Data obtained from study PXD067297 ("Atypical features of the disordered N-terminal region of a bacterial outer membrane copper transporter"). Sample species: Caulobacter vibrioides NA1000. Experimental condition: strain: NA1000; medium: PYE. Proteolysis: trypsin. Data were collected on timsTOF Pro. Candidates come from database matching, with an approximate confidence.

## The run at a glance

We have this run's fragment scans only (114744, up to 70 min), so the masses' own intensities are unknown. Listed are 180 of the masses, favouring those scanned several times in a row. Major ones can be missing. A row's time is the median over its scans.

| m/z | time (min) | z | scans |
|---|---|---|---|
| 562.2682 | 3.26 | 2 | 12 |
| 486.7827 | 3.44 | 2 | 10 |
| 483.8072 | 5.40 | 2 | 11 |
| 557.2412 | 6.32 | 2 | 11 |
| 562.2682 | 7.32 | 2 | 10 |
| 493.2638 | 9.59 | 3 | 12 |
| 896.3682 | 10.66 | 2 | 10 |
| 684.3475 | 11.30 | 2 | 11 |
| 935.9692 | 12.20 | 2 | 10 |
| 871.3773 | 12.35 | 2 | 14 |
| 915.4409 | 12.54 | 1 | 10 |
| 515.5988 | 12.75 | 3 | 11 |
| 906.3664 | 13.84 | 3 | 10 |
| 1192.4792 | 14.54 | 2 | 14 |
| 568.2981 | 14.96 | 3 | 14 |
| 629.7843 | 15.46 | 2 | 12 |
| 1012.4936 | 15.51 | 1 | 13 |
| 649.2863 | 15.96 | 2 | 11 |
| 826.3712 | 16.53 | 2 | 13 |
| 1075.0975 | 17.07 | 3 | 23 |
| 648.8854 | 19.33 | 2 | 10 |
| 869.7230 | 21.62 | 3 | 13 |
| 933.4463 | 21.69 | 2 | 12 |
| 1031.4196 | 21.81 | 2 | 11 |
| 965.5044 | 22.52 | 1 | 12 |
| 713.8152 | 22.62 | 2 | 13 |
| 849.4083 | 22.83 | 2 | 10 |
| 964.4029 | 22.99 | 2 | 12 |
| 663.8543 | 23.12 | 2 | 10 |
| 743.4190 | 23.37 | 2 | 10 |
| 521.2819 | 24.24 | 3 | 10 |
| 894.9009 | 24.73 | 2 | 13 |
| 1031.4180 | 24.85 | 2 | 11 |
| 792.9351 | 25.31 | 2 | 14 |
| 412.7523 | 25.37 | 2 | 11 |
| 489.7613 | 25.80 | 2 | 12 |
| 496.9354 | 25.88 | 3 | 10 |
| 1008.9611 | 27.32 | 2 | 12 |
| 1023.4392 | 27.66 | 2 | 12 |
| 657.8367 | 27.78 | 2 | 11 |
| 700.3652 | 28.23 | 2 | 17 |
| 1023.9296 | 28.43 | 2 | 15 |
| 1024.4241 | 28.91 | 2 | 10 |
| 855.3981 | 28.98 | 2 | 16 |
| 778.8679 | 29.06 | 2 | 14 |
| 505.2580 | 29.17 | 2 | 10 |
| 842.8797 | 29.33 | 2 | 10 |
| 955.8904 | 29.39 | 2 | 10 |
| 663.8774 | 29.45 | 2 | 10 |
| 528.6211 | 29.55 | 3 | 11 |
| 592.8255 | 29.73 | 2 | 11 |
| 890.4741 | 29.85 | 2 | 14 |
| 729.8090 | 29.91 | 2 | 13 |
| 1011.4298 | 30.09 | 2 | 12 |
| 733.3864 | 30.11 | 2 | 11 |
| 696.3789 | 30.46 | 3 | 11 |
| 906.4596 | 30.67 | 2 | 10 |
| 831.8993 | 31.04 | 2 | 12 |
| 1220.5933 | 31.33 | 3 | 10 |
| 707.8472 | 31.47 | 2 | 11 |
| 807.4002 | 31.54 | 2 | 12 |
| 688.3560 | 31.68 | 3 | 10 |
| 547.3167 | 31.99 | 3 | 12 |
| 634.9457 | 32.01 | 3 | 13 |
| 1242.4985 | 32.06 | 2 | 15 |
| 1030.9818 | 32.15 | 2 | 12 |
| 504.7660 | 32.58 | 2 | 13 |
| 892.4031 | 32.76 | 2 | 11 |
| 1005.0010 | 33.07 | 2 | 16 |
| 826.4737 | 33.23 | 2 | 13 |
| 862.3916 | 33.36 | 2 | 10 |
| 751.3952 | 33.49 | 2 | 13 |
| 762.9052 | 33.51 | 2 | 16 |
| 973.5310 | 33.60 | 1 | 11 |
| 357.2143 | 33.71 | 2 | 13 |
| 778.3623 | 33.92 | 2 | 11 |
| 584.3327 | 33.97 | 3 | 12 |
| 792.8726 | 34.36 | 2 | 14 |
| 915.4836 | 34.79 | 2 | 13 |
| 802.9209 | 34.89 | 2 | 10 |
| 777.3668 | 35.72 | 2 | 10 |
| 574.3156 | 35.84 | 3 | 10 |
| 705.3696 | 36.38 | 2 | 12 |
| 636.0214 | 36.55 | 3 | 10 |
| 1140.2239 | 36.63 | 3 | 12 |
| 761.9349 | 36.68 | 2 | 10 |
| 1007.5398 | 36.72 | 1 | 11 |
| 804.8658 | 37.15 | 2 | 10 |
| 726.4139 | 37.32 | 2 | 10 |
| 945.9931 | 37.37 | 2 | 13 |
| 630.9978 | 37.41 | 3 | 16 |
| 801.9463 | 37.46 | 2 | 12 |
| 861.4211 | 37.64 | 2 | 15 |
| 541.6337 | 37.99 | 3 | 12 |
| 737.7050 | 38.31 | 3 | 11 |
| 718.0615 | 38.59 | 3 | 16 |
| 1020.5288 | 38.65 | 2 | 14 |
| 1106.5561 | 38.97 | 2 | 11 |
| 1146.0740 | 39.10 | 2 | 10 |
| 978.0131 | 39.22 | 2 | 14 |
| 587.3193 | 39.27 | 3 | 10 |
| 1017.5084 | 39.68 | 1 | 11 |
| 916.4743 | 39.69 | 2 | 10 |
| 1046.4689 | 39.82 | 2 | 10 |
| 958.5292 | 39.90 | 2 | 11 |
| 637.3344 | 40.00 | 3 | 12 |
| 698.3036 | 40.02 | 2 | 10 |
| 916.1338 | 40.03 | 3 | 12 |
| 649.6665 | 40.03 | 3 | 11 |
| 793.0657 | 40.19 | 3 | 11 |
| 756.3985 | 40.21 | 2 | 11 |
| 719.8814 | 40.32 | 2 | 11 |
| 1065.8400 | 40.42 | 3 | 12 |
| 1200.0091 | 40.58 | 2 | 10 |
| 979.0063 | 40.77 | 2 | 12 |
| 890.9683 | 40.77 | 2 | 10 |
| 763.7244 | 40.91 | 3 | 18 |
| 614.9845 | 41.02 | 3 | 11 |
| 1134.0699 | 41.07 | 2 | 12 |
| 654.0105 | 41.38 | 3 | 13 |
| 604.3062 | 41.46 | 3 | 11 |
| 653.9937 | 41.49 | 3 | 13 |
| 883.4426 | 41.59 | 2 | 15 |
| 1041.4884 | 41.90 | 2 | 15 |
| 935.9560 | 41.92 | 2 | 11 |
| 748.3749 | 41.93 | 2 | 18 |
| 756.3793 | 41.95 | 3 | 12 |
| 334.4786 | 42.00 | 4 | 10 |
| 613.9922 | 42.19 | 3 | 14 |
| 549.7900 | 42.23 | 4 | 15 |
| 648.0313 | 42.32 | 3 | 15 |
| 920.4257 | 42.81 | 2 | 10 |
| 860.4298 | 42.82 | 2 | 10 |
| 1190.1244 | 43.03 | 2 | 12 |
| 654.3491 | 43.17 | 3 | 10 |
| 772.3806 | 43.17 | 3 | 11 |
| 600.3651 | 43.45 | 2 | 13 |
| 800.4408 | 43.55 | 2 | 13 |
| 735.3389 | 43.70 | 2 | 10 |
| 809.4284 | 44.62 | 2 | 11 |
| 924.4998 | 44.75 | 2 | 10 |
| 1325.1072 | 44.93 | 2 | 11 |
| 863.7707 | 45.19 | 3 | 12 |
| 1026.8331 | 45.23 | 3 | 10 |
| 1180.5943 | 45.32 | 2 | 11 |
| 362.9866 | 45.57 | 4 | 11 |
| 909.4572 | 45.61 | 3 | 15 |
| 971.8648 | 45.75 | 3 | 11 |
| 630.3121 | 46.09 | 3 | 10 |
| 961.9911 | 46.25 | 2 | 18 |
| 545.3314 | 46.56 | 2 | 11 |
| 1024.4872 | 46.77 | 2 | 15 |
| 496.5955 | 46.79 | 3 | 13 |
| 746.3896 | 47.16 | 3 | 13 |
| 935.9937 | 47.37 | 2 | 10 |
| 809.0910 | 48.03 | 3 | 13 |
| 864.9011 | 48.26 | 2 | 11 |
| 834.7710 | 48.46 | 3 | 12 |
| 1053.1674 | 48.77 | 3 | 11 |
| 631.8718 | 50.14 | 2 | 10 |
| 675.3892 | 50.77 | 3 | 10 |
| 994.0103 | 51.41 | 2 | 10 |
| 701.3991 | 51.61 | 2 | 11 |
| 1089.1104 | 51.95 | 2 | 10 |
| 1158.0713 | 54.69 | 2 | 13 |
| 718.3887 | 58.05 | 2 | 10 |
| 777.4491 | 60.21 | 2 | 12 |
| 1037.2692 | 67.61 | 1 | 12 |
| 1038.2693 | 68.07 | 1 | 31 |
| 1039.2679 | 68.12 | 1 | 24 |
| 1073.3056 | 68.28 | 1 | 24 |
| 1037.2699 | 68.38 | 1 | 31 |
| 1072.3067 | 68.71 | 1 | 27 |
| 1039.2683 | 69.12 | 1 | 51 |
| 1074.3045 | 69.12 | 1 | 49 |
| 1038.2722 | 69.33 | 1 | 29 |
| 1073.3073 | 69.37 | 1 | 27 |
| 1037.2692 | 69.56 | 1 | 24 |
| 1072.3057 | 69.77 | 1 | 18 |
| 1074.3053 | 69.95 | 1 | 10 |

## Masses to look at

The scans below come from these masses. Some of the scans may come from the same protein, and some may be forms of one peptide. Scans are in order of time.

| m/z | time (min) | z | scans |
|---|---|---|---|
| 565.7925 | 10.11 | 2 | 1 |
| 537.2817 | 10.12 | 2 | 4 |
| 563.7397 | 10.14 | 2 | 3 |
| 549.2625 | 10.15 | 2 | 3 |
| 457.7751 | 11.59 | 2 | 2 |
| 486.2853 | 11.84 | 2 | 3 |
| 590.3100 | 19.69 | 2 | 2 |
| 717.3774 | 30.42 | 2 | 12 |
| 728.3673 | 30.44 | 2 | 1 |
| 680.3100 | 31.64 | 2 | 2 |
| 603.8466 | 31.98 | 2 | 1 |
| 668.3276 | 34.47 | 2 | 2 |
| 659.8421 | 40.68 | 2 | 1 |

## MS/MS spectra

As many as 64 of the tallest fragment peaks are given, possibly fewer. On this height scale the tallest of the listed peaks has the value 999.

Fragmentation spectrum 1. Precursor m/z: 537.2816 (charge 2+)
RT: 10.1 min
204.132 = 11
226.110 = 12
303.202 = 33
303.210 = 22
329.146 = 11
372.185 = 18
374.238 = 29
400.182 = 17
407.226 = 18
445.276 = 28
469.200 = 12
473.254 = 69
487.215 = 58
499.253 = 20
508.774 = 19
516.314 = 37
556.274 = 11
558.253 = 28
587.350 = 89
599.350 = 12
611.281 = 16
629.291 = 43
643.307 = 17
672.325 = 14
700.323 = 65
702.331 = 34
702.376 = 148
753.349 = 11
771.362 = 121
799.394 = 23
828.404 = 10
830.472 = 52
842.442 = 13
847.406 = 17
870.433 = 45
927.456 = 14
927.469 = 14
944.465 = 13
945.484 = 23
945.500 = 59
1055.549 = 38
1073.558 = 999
Peaks accounted for: y(2) +GK = 204.132 | y(3) +V = 303.202 | y(4) +A = 374.238 | y(5) +A = 445.276 | y(6) +A = 516.314 | y(7) +A = 587.350 | y(8) +D = 702.376 | y(9) +K = 830.472 | y(10) +D = 945.500 | y(10)^2 = 473.254 | y(11)^2 +A = 508.774 | b(4) = 372.185 | b(5) +D = 487.215 | b(6) +A = 558.253 | b(7) +A = 629.291 | b(8) +A = 700.323 | b(9) +A = 771.362 | b(10) +V = 870.433 | b(11) +G = 927.456 | y(9)-17^2 = 407.226 | b(5)-18 = 469.200 | b(7)-18 = 611.281 | b(9)-18 = 753.349 | a(10) = 842.442 | precursor = 1073.558 | internal-DAAA = 329.146
Sequence: GADKDAAAAVGK
Probability: 99%

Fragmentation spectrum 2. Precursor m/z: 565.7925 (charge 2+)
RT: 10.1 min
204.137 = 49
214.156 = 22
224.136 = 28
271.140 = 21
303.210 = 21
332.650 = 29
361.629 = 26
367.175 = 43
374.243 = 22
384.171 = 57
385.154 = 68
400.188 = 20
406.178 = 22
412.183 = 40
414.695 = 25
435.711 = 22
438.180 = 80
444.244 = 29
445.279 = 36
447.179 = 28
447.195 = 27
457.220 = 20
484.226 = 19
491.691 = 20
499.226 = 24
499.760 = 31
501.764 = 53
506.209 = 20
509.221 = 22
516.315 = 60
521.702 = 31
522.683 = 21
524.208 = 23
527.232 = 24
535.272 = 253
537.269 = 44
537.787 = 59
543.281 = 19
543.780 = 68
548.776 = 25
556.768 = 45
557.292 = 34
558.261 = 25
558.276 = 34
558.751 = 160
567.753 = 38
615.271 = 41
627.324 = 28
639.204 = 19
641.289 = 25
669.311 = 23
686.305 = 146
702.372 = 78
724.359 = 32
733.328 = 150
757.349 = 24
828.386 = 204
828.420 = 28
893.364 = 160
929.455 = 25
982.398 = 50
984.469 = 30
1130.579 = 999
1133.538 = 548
Peaks accounted for: no ion series assigned
Sequence: unidentified

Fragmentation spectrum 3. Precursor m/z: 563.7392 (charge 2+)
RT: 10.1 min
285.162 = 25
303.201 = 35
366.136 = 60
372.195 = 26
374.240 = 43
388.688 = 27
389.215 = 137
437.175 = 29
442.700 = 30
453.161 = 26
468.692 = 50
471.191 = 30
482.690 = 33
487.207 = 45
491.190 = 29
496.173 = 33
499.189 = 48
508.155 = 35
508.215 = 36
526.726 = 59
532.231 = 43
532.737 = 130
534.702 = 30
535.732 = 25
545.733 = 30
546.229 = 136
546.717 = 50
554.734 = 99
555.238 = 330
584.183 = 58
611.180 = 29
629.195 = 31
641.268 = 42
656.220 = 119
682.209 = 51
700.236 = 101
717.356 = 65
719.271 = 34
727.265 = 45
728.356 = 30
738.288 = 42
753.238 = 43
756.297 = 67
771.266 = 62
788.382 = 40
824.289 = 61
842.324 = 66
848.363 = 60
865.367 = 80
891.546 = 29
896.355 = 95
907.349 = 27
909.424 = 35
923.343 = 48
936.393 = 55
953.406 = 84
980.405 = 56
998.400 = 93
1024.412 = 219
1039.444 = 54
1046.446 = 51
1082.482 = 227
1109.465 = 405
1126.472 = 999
Peaks accounted for: no ion series assigned
Sequence: no confident match

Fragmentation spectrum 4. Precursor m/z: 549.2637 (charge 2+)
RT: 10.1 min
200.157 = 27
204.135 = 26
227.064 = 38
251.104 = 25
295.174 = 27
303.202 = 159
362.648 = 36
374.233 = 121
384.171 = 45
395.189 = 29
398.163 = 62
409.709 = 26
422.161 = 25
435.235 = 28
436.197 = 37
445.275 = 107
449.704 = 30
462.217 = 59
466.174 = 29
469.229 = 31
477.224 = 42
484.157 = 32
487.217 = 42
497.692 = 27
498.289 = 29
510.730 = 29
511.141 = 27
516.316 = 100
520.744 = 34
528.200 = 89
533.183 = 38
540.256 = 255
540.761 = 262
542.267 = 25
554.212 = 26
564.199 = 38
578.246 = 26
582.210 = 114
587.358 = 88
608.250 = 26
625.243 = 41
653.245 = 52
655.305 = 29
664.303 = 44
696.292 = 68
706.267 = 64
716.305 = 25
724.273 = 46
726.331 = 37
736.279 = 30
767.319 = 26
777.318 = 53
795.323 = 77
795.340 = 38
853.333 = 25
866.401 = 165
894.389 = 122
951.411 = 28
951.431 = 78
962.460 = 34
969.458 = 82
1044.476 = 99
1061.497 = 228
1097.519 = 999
Relative to scan 1, the neutral mass is about 23.96 Da heavier. Recurring here: that scan's y(2), y(3), y(4), y(5), y(6) and y(7). Shifted by that mass: scan 1's b(6) to 582.210, b(7) to 653.245, b(8) to 724.273, b(9) to 795.323, b(10) to 894.389.
Peaks accounted for: y(2) +GK = 204.135 | y(3) +V = 303.202 | y(4) +A = 374.233 | y(5) +A = 445.275 | y(6) +A = 516.316 | y(7) +A = 587.358 | y(8) +D(+23.96) = 726.331 | y(10) +DK = 969.458 | y(11)^2 +A = 520.744 | b(6) = 582.210 | b(7) +A = 653.245 | b(8) +A = 724.273 | b(8)^2 = 362.648 | b(9) +A = 795.323 | b(9)^2 = 398.163 | b(10) +V = 894.389 | b(11) +G = 951.411 | y(10)-18 = 951.431 | b(6)-18 = 564.199 | b(8)-18 = 706.267 | b(9)-18 = 777.318 | a(6) = 554.212 | a(8) = 696.292 | precursor-18^2 = 540.256 | precursor = 1097.519 | precursor-18^2 13C = 540.761
Sequence: GADKDAAAAVGK, carrying an aluminium ion in place of three protons (+23.958 Da) at an undetermined site
Probability: 90%

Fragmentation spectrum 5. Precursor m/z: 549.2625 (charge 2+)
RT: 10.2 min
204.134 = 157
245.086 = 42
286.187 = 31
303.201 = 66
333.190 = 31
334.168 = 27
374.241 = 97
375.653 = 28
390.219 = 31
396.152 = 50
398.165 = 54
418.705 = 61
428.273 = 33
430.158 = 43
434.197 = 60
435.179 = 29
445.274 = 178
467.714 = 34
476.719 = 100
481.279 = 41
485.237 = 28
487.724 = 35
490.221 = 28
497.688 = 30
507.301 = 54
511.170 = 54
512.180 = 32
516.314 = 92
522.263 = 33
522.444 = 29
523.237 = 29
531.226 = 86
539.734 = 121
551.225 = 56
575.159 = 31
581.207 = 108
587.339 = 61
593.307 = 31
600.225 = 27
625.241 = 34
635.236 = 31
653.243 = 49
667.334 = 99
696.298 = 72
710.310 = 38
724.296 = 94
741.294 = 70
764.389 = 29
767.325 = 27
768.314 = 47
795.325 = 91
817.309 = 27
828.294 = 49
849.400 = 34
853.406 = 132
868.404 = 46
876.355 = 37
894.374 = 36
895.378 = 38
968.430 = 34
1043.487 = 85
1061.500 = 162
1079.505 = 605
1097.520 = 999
Same precursor as scan 4 and at about the same time. A modification may sit on another residue here, which would move the fragments between the two sites. The peaks in common include scan 4's b(9), b(9)^2, b(10), y(2), y(3), y(4), y(5) and y(6).
Peaks accounted for: y(2) +GK = 204.134 | y(3) +V = 303.201 | y(4) +A = 374.241 | y(5) +A = 445.274 | y(6) +A = 516.314 | y(10)^2 = 485.237 | b(4) = 396.152 | b(5) +D = 511.170 | b(7) +AA = 653.243 | b(8) +A = 724.296 | b(9) +A = 795.325 | b(9)^2 = 398.165 | b(10) +V = 894.374 | y(10)-17^2 = 476.719 | b(7)-18 = 635.236 | a(9) = 767.325 | precursor = 1097.520 | b(10) 13C = 895.378
Sequence: GADKDAAAAVGK plus an aluminium ion in place of three protons (+23.958 Da), site not determined
Probability: 90%

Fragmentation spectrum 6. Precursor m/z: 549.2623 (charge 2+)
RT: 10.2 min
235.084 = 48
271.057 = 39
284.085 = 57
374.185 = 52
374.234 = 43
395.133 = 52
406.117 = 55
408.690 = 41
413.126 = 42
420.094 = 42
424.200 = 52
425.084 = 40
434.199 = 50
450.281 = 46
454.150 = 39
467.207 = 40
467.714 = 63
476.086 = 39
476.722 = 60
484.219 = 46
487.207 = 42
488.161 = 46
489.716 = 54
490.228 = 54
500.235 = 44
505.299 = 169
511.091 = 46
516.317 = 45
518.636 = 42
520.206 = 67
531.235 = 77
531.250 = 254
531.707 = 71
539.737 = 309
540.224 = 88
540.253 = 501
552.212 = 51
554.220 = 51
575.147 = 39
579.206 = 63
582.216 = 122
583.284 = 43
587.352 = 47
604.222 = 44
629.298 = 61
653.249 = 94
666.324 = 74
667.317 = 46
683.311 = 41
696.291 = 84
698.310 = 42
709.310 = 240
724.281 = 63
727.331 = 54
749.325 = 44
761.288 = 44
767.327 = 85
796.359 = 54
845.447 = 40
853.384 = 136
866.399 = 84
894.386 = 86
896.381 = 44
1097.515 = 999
Peaks accounted for: y(4) = 374.234 | y(6) +AA = 516.317 | y(7) +A = 587.352 | b(6) = 582.216 | b(7) +A = 653.249 | b(8) +A = 724.281 | b(10) +AV = 894.386 | y(10)-17^2 = 476.722 | b(11)-18^2 = 467.207 | a(6) = 554.220 | a(8) = 696.291 | a(10) = 866.399 | precursor-18^2 = 540.253 | precursor = 1097.515
Sequence: GADKDAAAAVGK with an aluminium ion in place of three protons (+23.958 Da); the site is not settled
Probability: 40%

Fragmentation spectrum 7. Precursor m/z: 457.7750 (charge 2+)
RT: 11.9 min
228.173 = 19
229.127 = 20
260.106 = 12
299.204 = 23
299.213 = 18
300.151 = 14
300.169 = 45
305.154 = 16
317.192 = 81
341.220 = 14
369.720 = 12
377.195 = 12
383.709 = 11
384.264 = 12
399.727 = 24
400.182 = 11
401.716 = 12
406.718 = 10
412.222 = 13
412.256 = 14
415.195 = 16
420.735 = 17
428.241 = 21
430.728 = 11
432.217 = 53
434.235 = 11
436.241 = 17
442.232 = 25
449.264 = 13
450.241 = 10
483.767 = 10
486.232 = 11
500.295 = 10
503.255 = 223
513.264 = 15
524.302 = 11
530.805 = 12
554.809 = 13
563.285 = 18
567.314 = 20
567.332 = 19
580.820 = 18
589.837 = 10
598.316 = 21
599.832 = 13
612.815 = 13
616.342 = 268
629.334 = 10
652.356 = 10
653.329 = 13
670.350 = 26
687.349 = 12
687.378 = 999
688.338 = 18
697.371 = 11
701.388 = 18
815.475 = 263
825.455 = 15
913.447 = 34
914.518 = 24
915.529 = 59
Peaks accounted for: y(3) +AAR = 317.192 | y(4) +D = 432.217 | y(5) +A = 503.255 | y(6) +L = 616.342 | y(7) +A = 687.378 | y(8) +K = 815.475 | b(2) +VK = 228.173 | b(3) +A = 299.204 | y(2)-17 = 229.127 | y(3)-17 = 300.169 | y(4)-17 = 415.195 | y(5)-17 = 486.232 | y(7)-17 = 670.350 | y(8)-17^2 = 399.727 | b(7)-17 = 652.356 | precursor-17^2 = 449.264
Sequence: VKALADAAR
Probability: 99%

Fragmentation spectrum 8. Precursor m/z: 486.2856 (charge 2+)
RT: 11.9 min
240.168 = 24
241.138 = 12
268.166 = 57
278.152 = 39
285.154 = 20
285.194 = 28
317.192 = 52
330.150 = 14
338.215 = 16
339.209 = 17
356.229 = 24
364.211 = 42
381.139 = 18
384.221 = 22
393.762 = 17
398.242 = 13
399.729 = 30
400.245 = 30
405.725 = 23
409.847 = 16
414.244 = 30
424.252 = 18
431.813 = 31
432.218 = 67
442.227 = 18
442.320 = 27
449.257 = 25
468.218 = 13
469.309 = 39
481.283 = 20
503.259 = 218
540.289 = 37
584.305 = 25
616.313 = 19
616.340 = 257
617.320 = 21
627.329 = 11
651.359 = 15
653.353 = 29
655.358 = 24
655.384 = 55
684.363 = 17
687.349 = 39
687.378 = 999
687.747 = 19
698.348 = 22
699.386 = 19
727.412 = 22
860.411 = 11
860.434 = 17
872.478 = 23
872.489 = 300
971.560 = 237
Against scan 7, the neutral mass is about 57.02 Da heavier. Recurring here: scan 7's y(3), y(4), y(5), y(6) and y(7). Shifted by that mass: that scan's b(2) to 285.194, b(3) to 356.229, y(8) to 872.489.
Peaks accounted for: y(3) +AAR = 317.192 | y(4) +D = 432.218 | y(5) +A = 503.259 | y(6) +L = 616.340 | y(7) +A = 687.378 | y(8) +K(+57.02) = 872.489 | b(2) +VK(+57.02) = 285.194 | b(3) +A = 356.229 | b(4) +L = 469.309 | b(6) +AD = 655.384 | b(2)-17 = 268.166 | b(3)-18 = 338.215 | b(3)-17 = 339.209 | precursor = 971.560
Sequence: VK(+57.02)ALADAAR
Probability: 90%

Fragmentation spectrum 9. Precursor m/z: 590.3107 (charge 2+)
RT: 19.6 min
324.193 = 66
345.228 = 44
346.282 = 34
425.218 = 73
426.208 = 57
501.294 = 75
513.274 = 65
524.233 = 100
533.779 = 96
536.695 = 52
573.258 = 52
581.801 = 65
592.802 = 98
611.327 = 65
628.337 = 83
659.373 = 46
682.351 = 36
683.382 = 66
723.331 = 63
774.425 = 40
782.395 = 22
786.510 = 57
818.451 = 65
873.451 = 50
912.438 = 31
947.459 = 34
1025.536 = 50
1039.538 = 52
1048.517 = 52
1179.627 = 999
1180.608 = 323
Peaks accounted for: y(3) +GLR = 345.228 | y(5) +EH = 611.327 | y(6) +A = 682.351 | y(8) +ET = 912.438 | y(9) +L = 1025.536 | y(9)^2 = 513.274 | precursor-17^2 = 581.801
Sequence: PGLETAEHGLR
Probability: 90%

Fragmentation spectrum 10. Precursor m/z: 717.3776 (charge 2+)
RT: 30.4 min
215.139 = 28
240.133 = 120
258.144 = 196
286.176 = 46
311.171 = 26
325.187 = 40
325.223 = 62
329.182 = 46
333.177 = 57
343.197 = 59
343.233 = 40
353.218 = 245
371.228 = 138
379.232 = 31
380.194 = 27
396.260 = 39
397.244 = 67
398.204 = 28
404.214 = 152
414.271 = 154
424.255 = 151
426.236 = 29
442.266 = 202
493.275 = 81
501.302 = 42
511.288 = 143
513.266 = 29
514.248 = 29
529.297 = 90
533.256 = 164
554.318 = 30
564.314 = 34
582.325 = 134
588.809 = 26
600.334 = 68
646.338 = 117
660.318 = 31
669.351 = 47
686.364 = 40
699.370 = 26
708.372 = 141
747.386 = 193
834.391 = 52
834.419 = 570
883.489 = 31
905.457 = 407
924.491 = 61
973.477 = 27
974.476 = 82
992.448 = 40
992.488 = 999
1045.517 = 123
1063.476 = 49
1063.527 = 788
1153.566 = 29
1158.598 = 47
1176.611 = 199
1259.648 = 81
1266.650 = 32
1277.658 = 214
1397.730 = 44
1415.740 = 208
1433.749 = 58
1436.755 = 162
Peaks accounted for: y(3) +EGK = 333.177 | y(4) +A = 404.214 | y(5) +E = 533.256 | y(6) +L = 646.338 | y(7) +T = 747.386 | y(8) +S = 834.419 | y(9) +A = 905.457 | y(10) +S = 992.488 | y(11) +A = 1063.527 | y(12) +L = 1176.611 | y(12)^2 = 588.809 | y(13) +T = 1277.658 | b(3) +GVT = 258.144 | b(4) +L = 371.228 | b(5) +A = 442.266 | b(6) +S = 529.297 | b(7) +A = 600.334 | y(10)-18 = 974.476 | y(11)-18 = 1045.517 | y(12)-18 = 1158.598 | y(13)-18 = 1259.648 | b(3)-18 = 240.133 | b(4)-18 = 353.218 | b(5)-18 = 424.255 | b(6)-18 = 511.288 | b(7)-18 = 582.325 | b(8)-18 = 669.351 | b(10)-18 = 883.489 | a(4) = 343.233 | a(5) = 414.271 | a(6) = 501.302 | precursor-18^2 = 708.372 | precursor = 1433.749 | internal-TL = 215.139 | internal-TLA = 286.176 | internal-LASA = 343.197
Sequence: GVTLASASTLEAEGK
Probability: 99%

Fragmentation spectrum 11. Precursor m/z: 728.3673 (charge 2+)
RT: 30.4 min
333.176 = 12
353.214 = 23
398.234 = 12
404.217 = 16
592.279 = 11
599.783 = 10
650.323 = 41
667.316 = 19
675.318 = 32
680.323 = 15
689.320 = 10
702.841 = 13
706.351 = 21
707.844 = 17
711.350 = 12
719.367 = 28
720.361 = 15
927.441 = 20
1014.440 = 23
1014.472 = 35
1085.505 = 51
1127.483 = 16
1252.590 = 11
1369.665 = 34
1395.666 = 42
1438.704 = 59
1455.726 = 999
Peaks accounted for: y(3) +EGK = 333.176 | y(4) +A = 404.217 | y(9) = 927.441 | y(10) +S = 1014.472 | y(11) +A = 1085.505 | y(13)^2 +TL = 650.323 | b(13) = 1252.590 | b(4)-18 = 353.214 | precursor-18^2 = 719.367 | precursor = 1455.726
Sequence: GVTLASASTLEAEGK and a sodium ion in place of a proton (+21.982 Da), position not fixed by the fragments
Probability: 40%

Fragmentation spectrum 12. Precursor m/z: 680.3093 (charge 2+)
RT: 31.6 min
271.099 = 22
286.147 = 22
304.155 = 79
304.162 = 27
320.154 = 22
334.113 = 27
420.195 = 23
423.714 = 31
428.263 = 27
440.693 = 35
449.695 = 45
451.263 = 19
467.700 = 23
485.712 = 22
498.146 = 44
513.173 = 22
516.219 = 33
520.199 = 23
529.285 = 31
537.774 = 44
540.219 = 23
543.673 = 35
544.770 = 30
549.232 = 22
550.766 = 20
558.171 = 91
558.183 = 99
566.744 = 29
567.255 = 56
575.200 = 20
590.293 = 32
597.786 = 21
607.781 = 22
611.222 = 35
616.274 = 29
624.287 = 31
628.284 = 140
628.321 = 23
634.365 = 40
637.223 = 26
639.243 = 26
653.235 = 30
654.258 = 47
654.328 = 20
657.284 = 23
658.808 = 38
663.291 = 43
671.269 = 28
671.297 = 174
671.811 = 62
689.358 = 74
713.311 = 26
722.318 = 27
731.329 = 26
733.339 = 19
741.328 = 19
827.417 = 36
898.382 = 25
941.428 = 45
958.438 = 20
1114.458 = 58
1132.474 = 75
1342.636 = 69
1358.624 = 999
Peaks accounted for: y(2) +ER = 304.162 | y(4) +D(+23.96)D = 558.171 | y(7) +QVI = 898.382 | y(7)^2 = 449.695 | y(9) +YA = 1132.474 | y(9)^2 = 566.744 | b(5) = 590.293 | b(6) +V = 689.358 | b(8) +ID(+23.96) = 941.428 | y(2)-18 = 286.147 | y(5)-18 = 653.235 | y(7)-18^2 = 440.693 | y(9)-18 = 1114.458 | precursor-18^2 = 671.297
Sequence: NIYAQVIDDER with an aluminium ion in place of three protons (+23.958 Da) (unlocalised)
Probability: 90%

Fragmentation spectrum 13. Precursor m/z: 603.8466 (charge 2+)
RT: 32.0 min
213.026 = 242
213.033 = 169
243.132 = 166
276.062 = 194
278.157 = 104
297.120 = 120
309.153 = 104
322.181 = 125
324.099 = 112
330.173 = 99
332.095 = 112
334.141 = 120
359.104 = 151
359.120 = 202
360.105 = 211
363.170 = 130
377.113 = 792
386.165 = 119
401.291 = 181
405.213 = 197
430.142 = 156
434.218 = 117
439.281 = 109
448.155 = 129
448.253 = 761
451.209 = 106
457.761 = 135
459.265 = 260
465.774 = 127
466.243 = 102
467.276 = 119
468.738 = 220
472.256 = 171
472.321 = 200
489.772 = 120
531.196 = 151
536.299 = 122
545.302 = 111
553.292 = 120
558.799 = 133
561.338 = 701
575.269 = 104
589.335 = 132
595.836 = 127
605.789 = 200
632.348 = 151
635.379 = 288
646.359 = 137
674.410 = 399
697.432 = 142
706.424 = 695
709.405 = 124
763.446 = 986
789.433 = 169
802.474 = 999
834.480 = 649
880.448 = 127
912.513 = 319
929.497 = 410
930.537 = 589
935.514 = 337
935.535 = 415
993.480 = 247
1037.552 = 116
Peaks accounted for: y(4) = 448.253 | y(5) +L = 561.338 | y(6) +L = 674.410 | y(7) +Q = 802.474 | y(8) +Q = 930.537 | y(8)^2 = 465.774 | b(3) +LYQ = 405.213 | b(5) +QL = 646.359 | y(3)-17 = 330.173 | y(8)-18 = 912.513
Sequence: LYQQLLTTAR
Probability: 99%

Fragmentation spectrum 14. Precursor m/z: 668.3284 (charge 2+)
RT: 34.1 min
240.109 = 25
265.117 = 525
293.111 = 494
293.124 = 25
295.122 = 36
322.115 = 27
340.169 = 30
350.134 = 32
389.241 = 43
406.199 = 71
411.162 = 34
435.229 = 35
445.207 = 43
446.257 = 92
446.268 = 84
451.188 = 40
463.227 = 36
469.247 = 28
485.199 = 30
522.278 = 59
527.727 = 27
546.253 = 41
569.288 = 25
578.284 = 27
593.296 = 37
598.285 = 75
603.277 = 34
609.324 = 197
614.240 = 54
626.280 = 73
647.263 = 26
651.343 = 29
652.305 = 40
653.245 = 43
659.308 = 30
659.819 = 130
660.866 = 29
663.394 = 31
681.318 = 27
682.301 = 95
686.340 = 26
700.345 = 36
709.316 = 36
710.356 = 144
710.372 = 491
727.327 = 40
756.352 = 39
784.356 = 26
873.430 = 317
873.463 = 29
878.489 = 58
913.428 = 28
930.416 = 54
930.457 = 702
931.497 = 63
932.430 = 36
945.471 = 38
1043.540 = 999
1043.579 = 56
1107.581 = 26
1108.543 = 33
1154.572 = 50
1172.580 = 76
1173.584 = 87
Peaks accounted for: y(8) = 945.471 | y(9) +Y = 1108.543 | y(9)-17^2 = 546.253 | b(4)-17 = 445.207 | precursor-17^2 = 659.819
Sequence: NIYAQVIDDER
Probability: 60%

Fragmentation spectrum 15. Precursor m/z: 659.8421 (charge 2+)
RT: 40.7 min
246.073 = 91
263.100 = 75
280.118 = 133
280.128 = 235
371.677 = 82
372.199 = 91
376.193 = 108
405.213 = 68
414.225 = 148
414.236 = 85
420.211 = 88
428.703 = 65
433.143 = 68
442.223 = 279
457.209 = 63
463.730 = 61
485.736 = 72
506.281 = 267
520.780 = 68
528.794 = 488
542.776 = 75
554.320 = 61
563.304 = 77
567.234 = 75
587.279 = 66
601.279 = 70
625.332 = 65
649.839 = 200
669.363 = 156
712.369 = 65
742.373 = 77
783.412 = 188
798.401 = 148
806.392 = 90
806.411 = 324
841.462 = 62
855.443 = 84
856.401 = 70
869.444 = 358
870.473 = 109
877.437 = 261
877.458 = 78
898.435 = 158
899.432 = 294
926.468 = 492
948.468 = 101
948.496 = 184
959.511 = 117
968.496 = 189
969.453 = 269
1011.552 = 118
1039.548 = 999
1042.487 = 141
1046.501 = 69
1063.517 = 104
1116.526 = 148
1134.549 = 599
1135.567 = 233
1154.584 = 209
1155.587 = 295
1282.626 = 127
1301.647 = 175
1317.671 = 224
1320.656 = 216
Peaks accounted for: y(2) +NF = 280.128 | y(7) = 806.411 | y(8) +A = 877.458 | y(9) +A = 948.496 | y(10) +D = 1063.517 | y(11) +A = 1134.549 | b(5) = 442.223 | b(7) +AR = 669.363 | b(8) +E = 798.401 | b(9) +A = 869.444 | b(10) +G = 926.468 | b(10)^2 = 463.730 | b(11) +L = 1039.548 | y(2)-17 = 263.100 | y(3)-17 = 376.193 | y(10)-17 = 1046.501 | y(11)-18 = 1116.526 | b(12)-18 = 1135.567 | a(5) = 414.236 | a(11) = 1011.552
Sequence: ALADAAREAGLNF
Probability: 99%

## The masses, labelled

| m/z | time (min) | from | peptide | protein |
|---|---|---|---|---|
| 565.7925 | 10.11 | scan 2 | unknown | - |
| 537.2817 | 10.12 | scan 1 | GADKDAAAAVGK | rplR |
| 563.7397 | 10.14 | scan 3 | unknown | - |
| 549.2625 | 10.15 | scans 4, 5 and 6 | GADKDAAAAVGK plus an aluminium ion in place of three protons (+23.958 Da), site not determined | rplR |
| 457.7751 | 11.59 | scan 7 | VKALADAAR | rplR |
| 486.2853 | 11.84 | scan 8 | VK(+57.02)ALADAAR | rplR |
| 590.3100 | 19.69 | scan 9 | PGLETAEHGLR | histidine kinase (A0A0H3CB64) |
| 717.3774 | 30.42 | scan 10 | GVTLASASTLEAEGK | rplR |
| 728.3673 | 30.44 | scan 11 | GVTLASASTLEAEGK and a sodium ion in place of a proton (+21.982 Da), position not fixed by the fragments (only a guess) | rplR, if the peptide is right |
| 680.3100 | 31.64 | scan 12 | NIYAQVIDDER with an aluminium ion in place of three protons (+23.958 Da); the site is not settled | rplR |
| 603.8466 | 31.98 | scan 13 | LYQQLLTTAR | histidine kinase (A0A0H3CB64) |
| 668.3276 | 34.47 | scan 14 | NIYAQVIDDER (uncertain) | rplR, if the peptide is right |
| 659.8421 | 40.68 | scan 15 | ALADAAREAGLNF | rplR |

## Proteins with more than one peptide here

- Scans 1, 4, 5, 7, 8, 10, 12 and 15: 5 peptides of Large ribosomal subunit protein uL18 (rplR, B8H4F0). These scans cover residues 38-75 and 102-116 of its 116 residues. Scans 6, 11 and 14 may belong here too.
- Scans 9 and 13: 2 peptides of histidine kinase (CCNA_03003, A0A0H3CB64). These scans cover residues 2-12 and 52-61 of its 556 residues.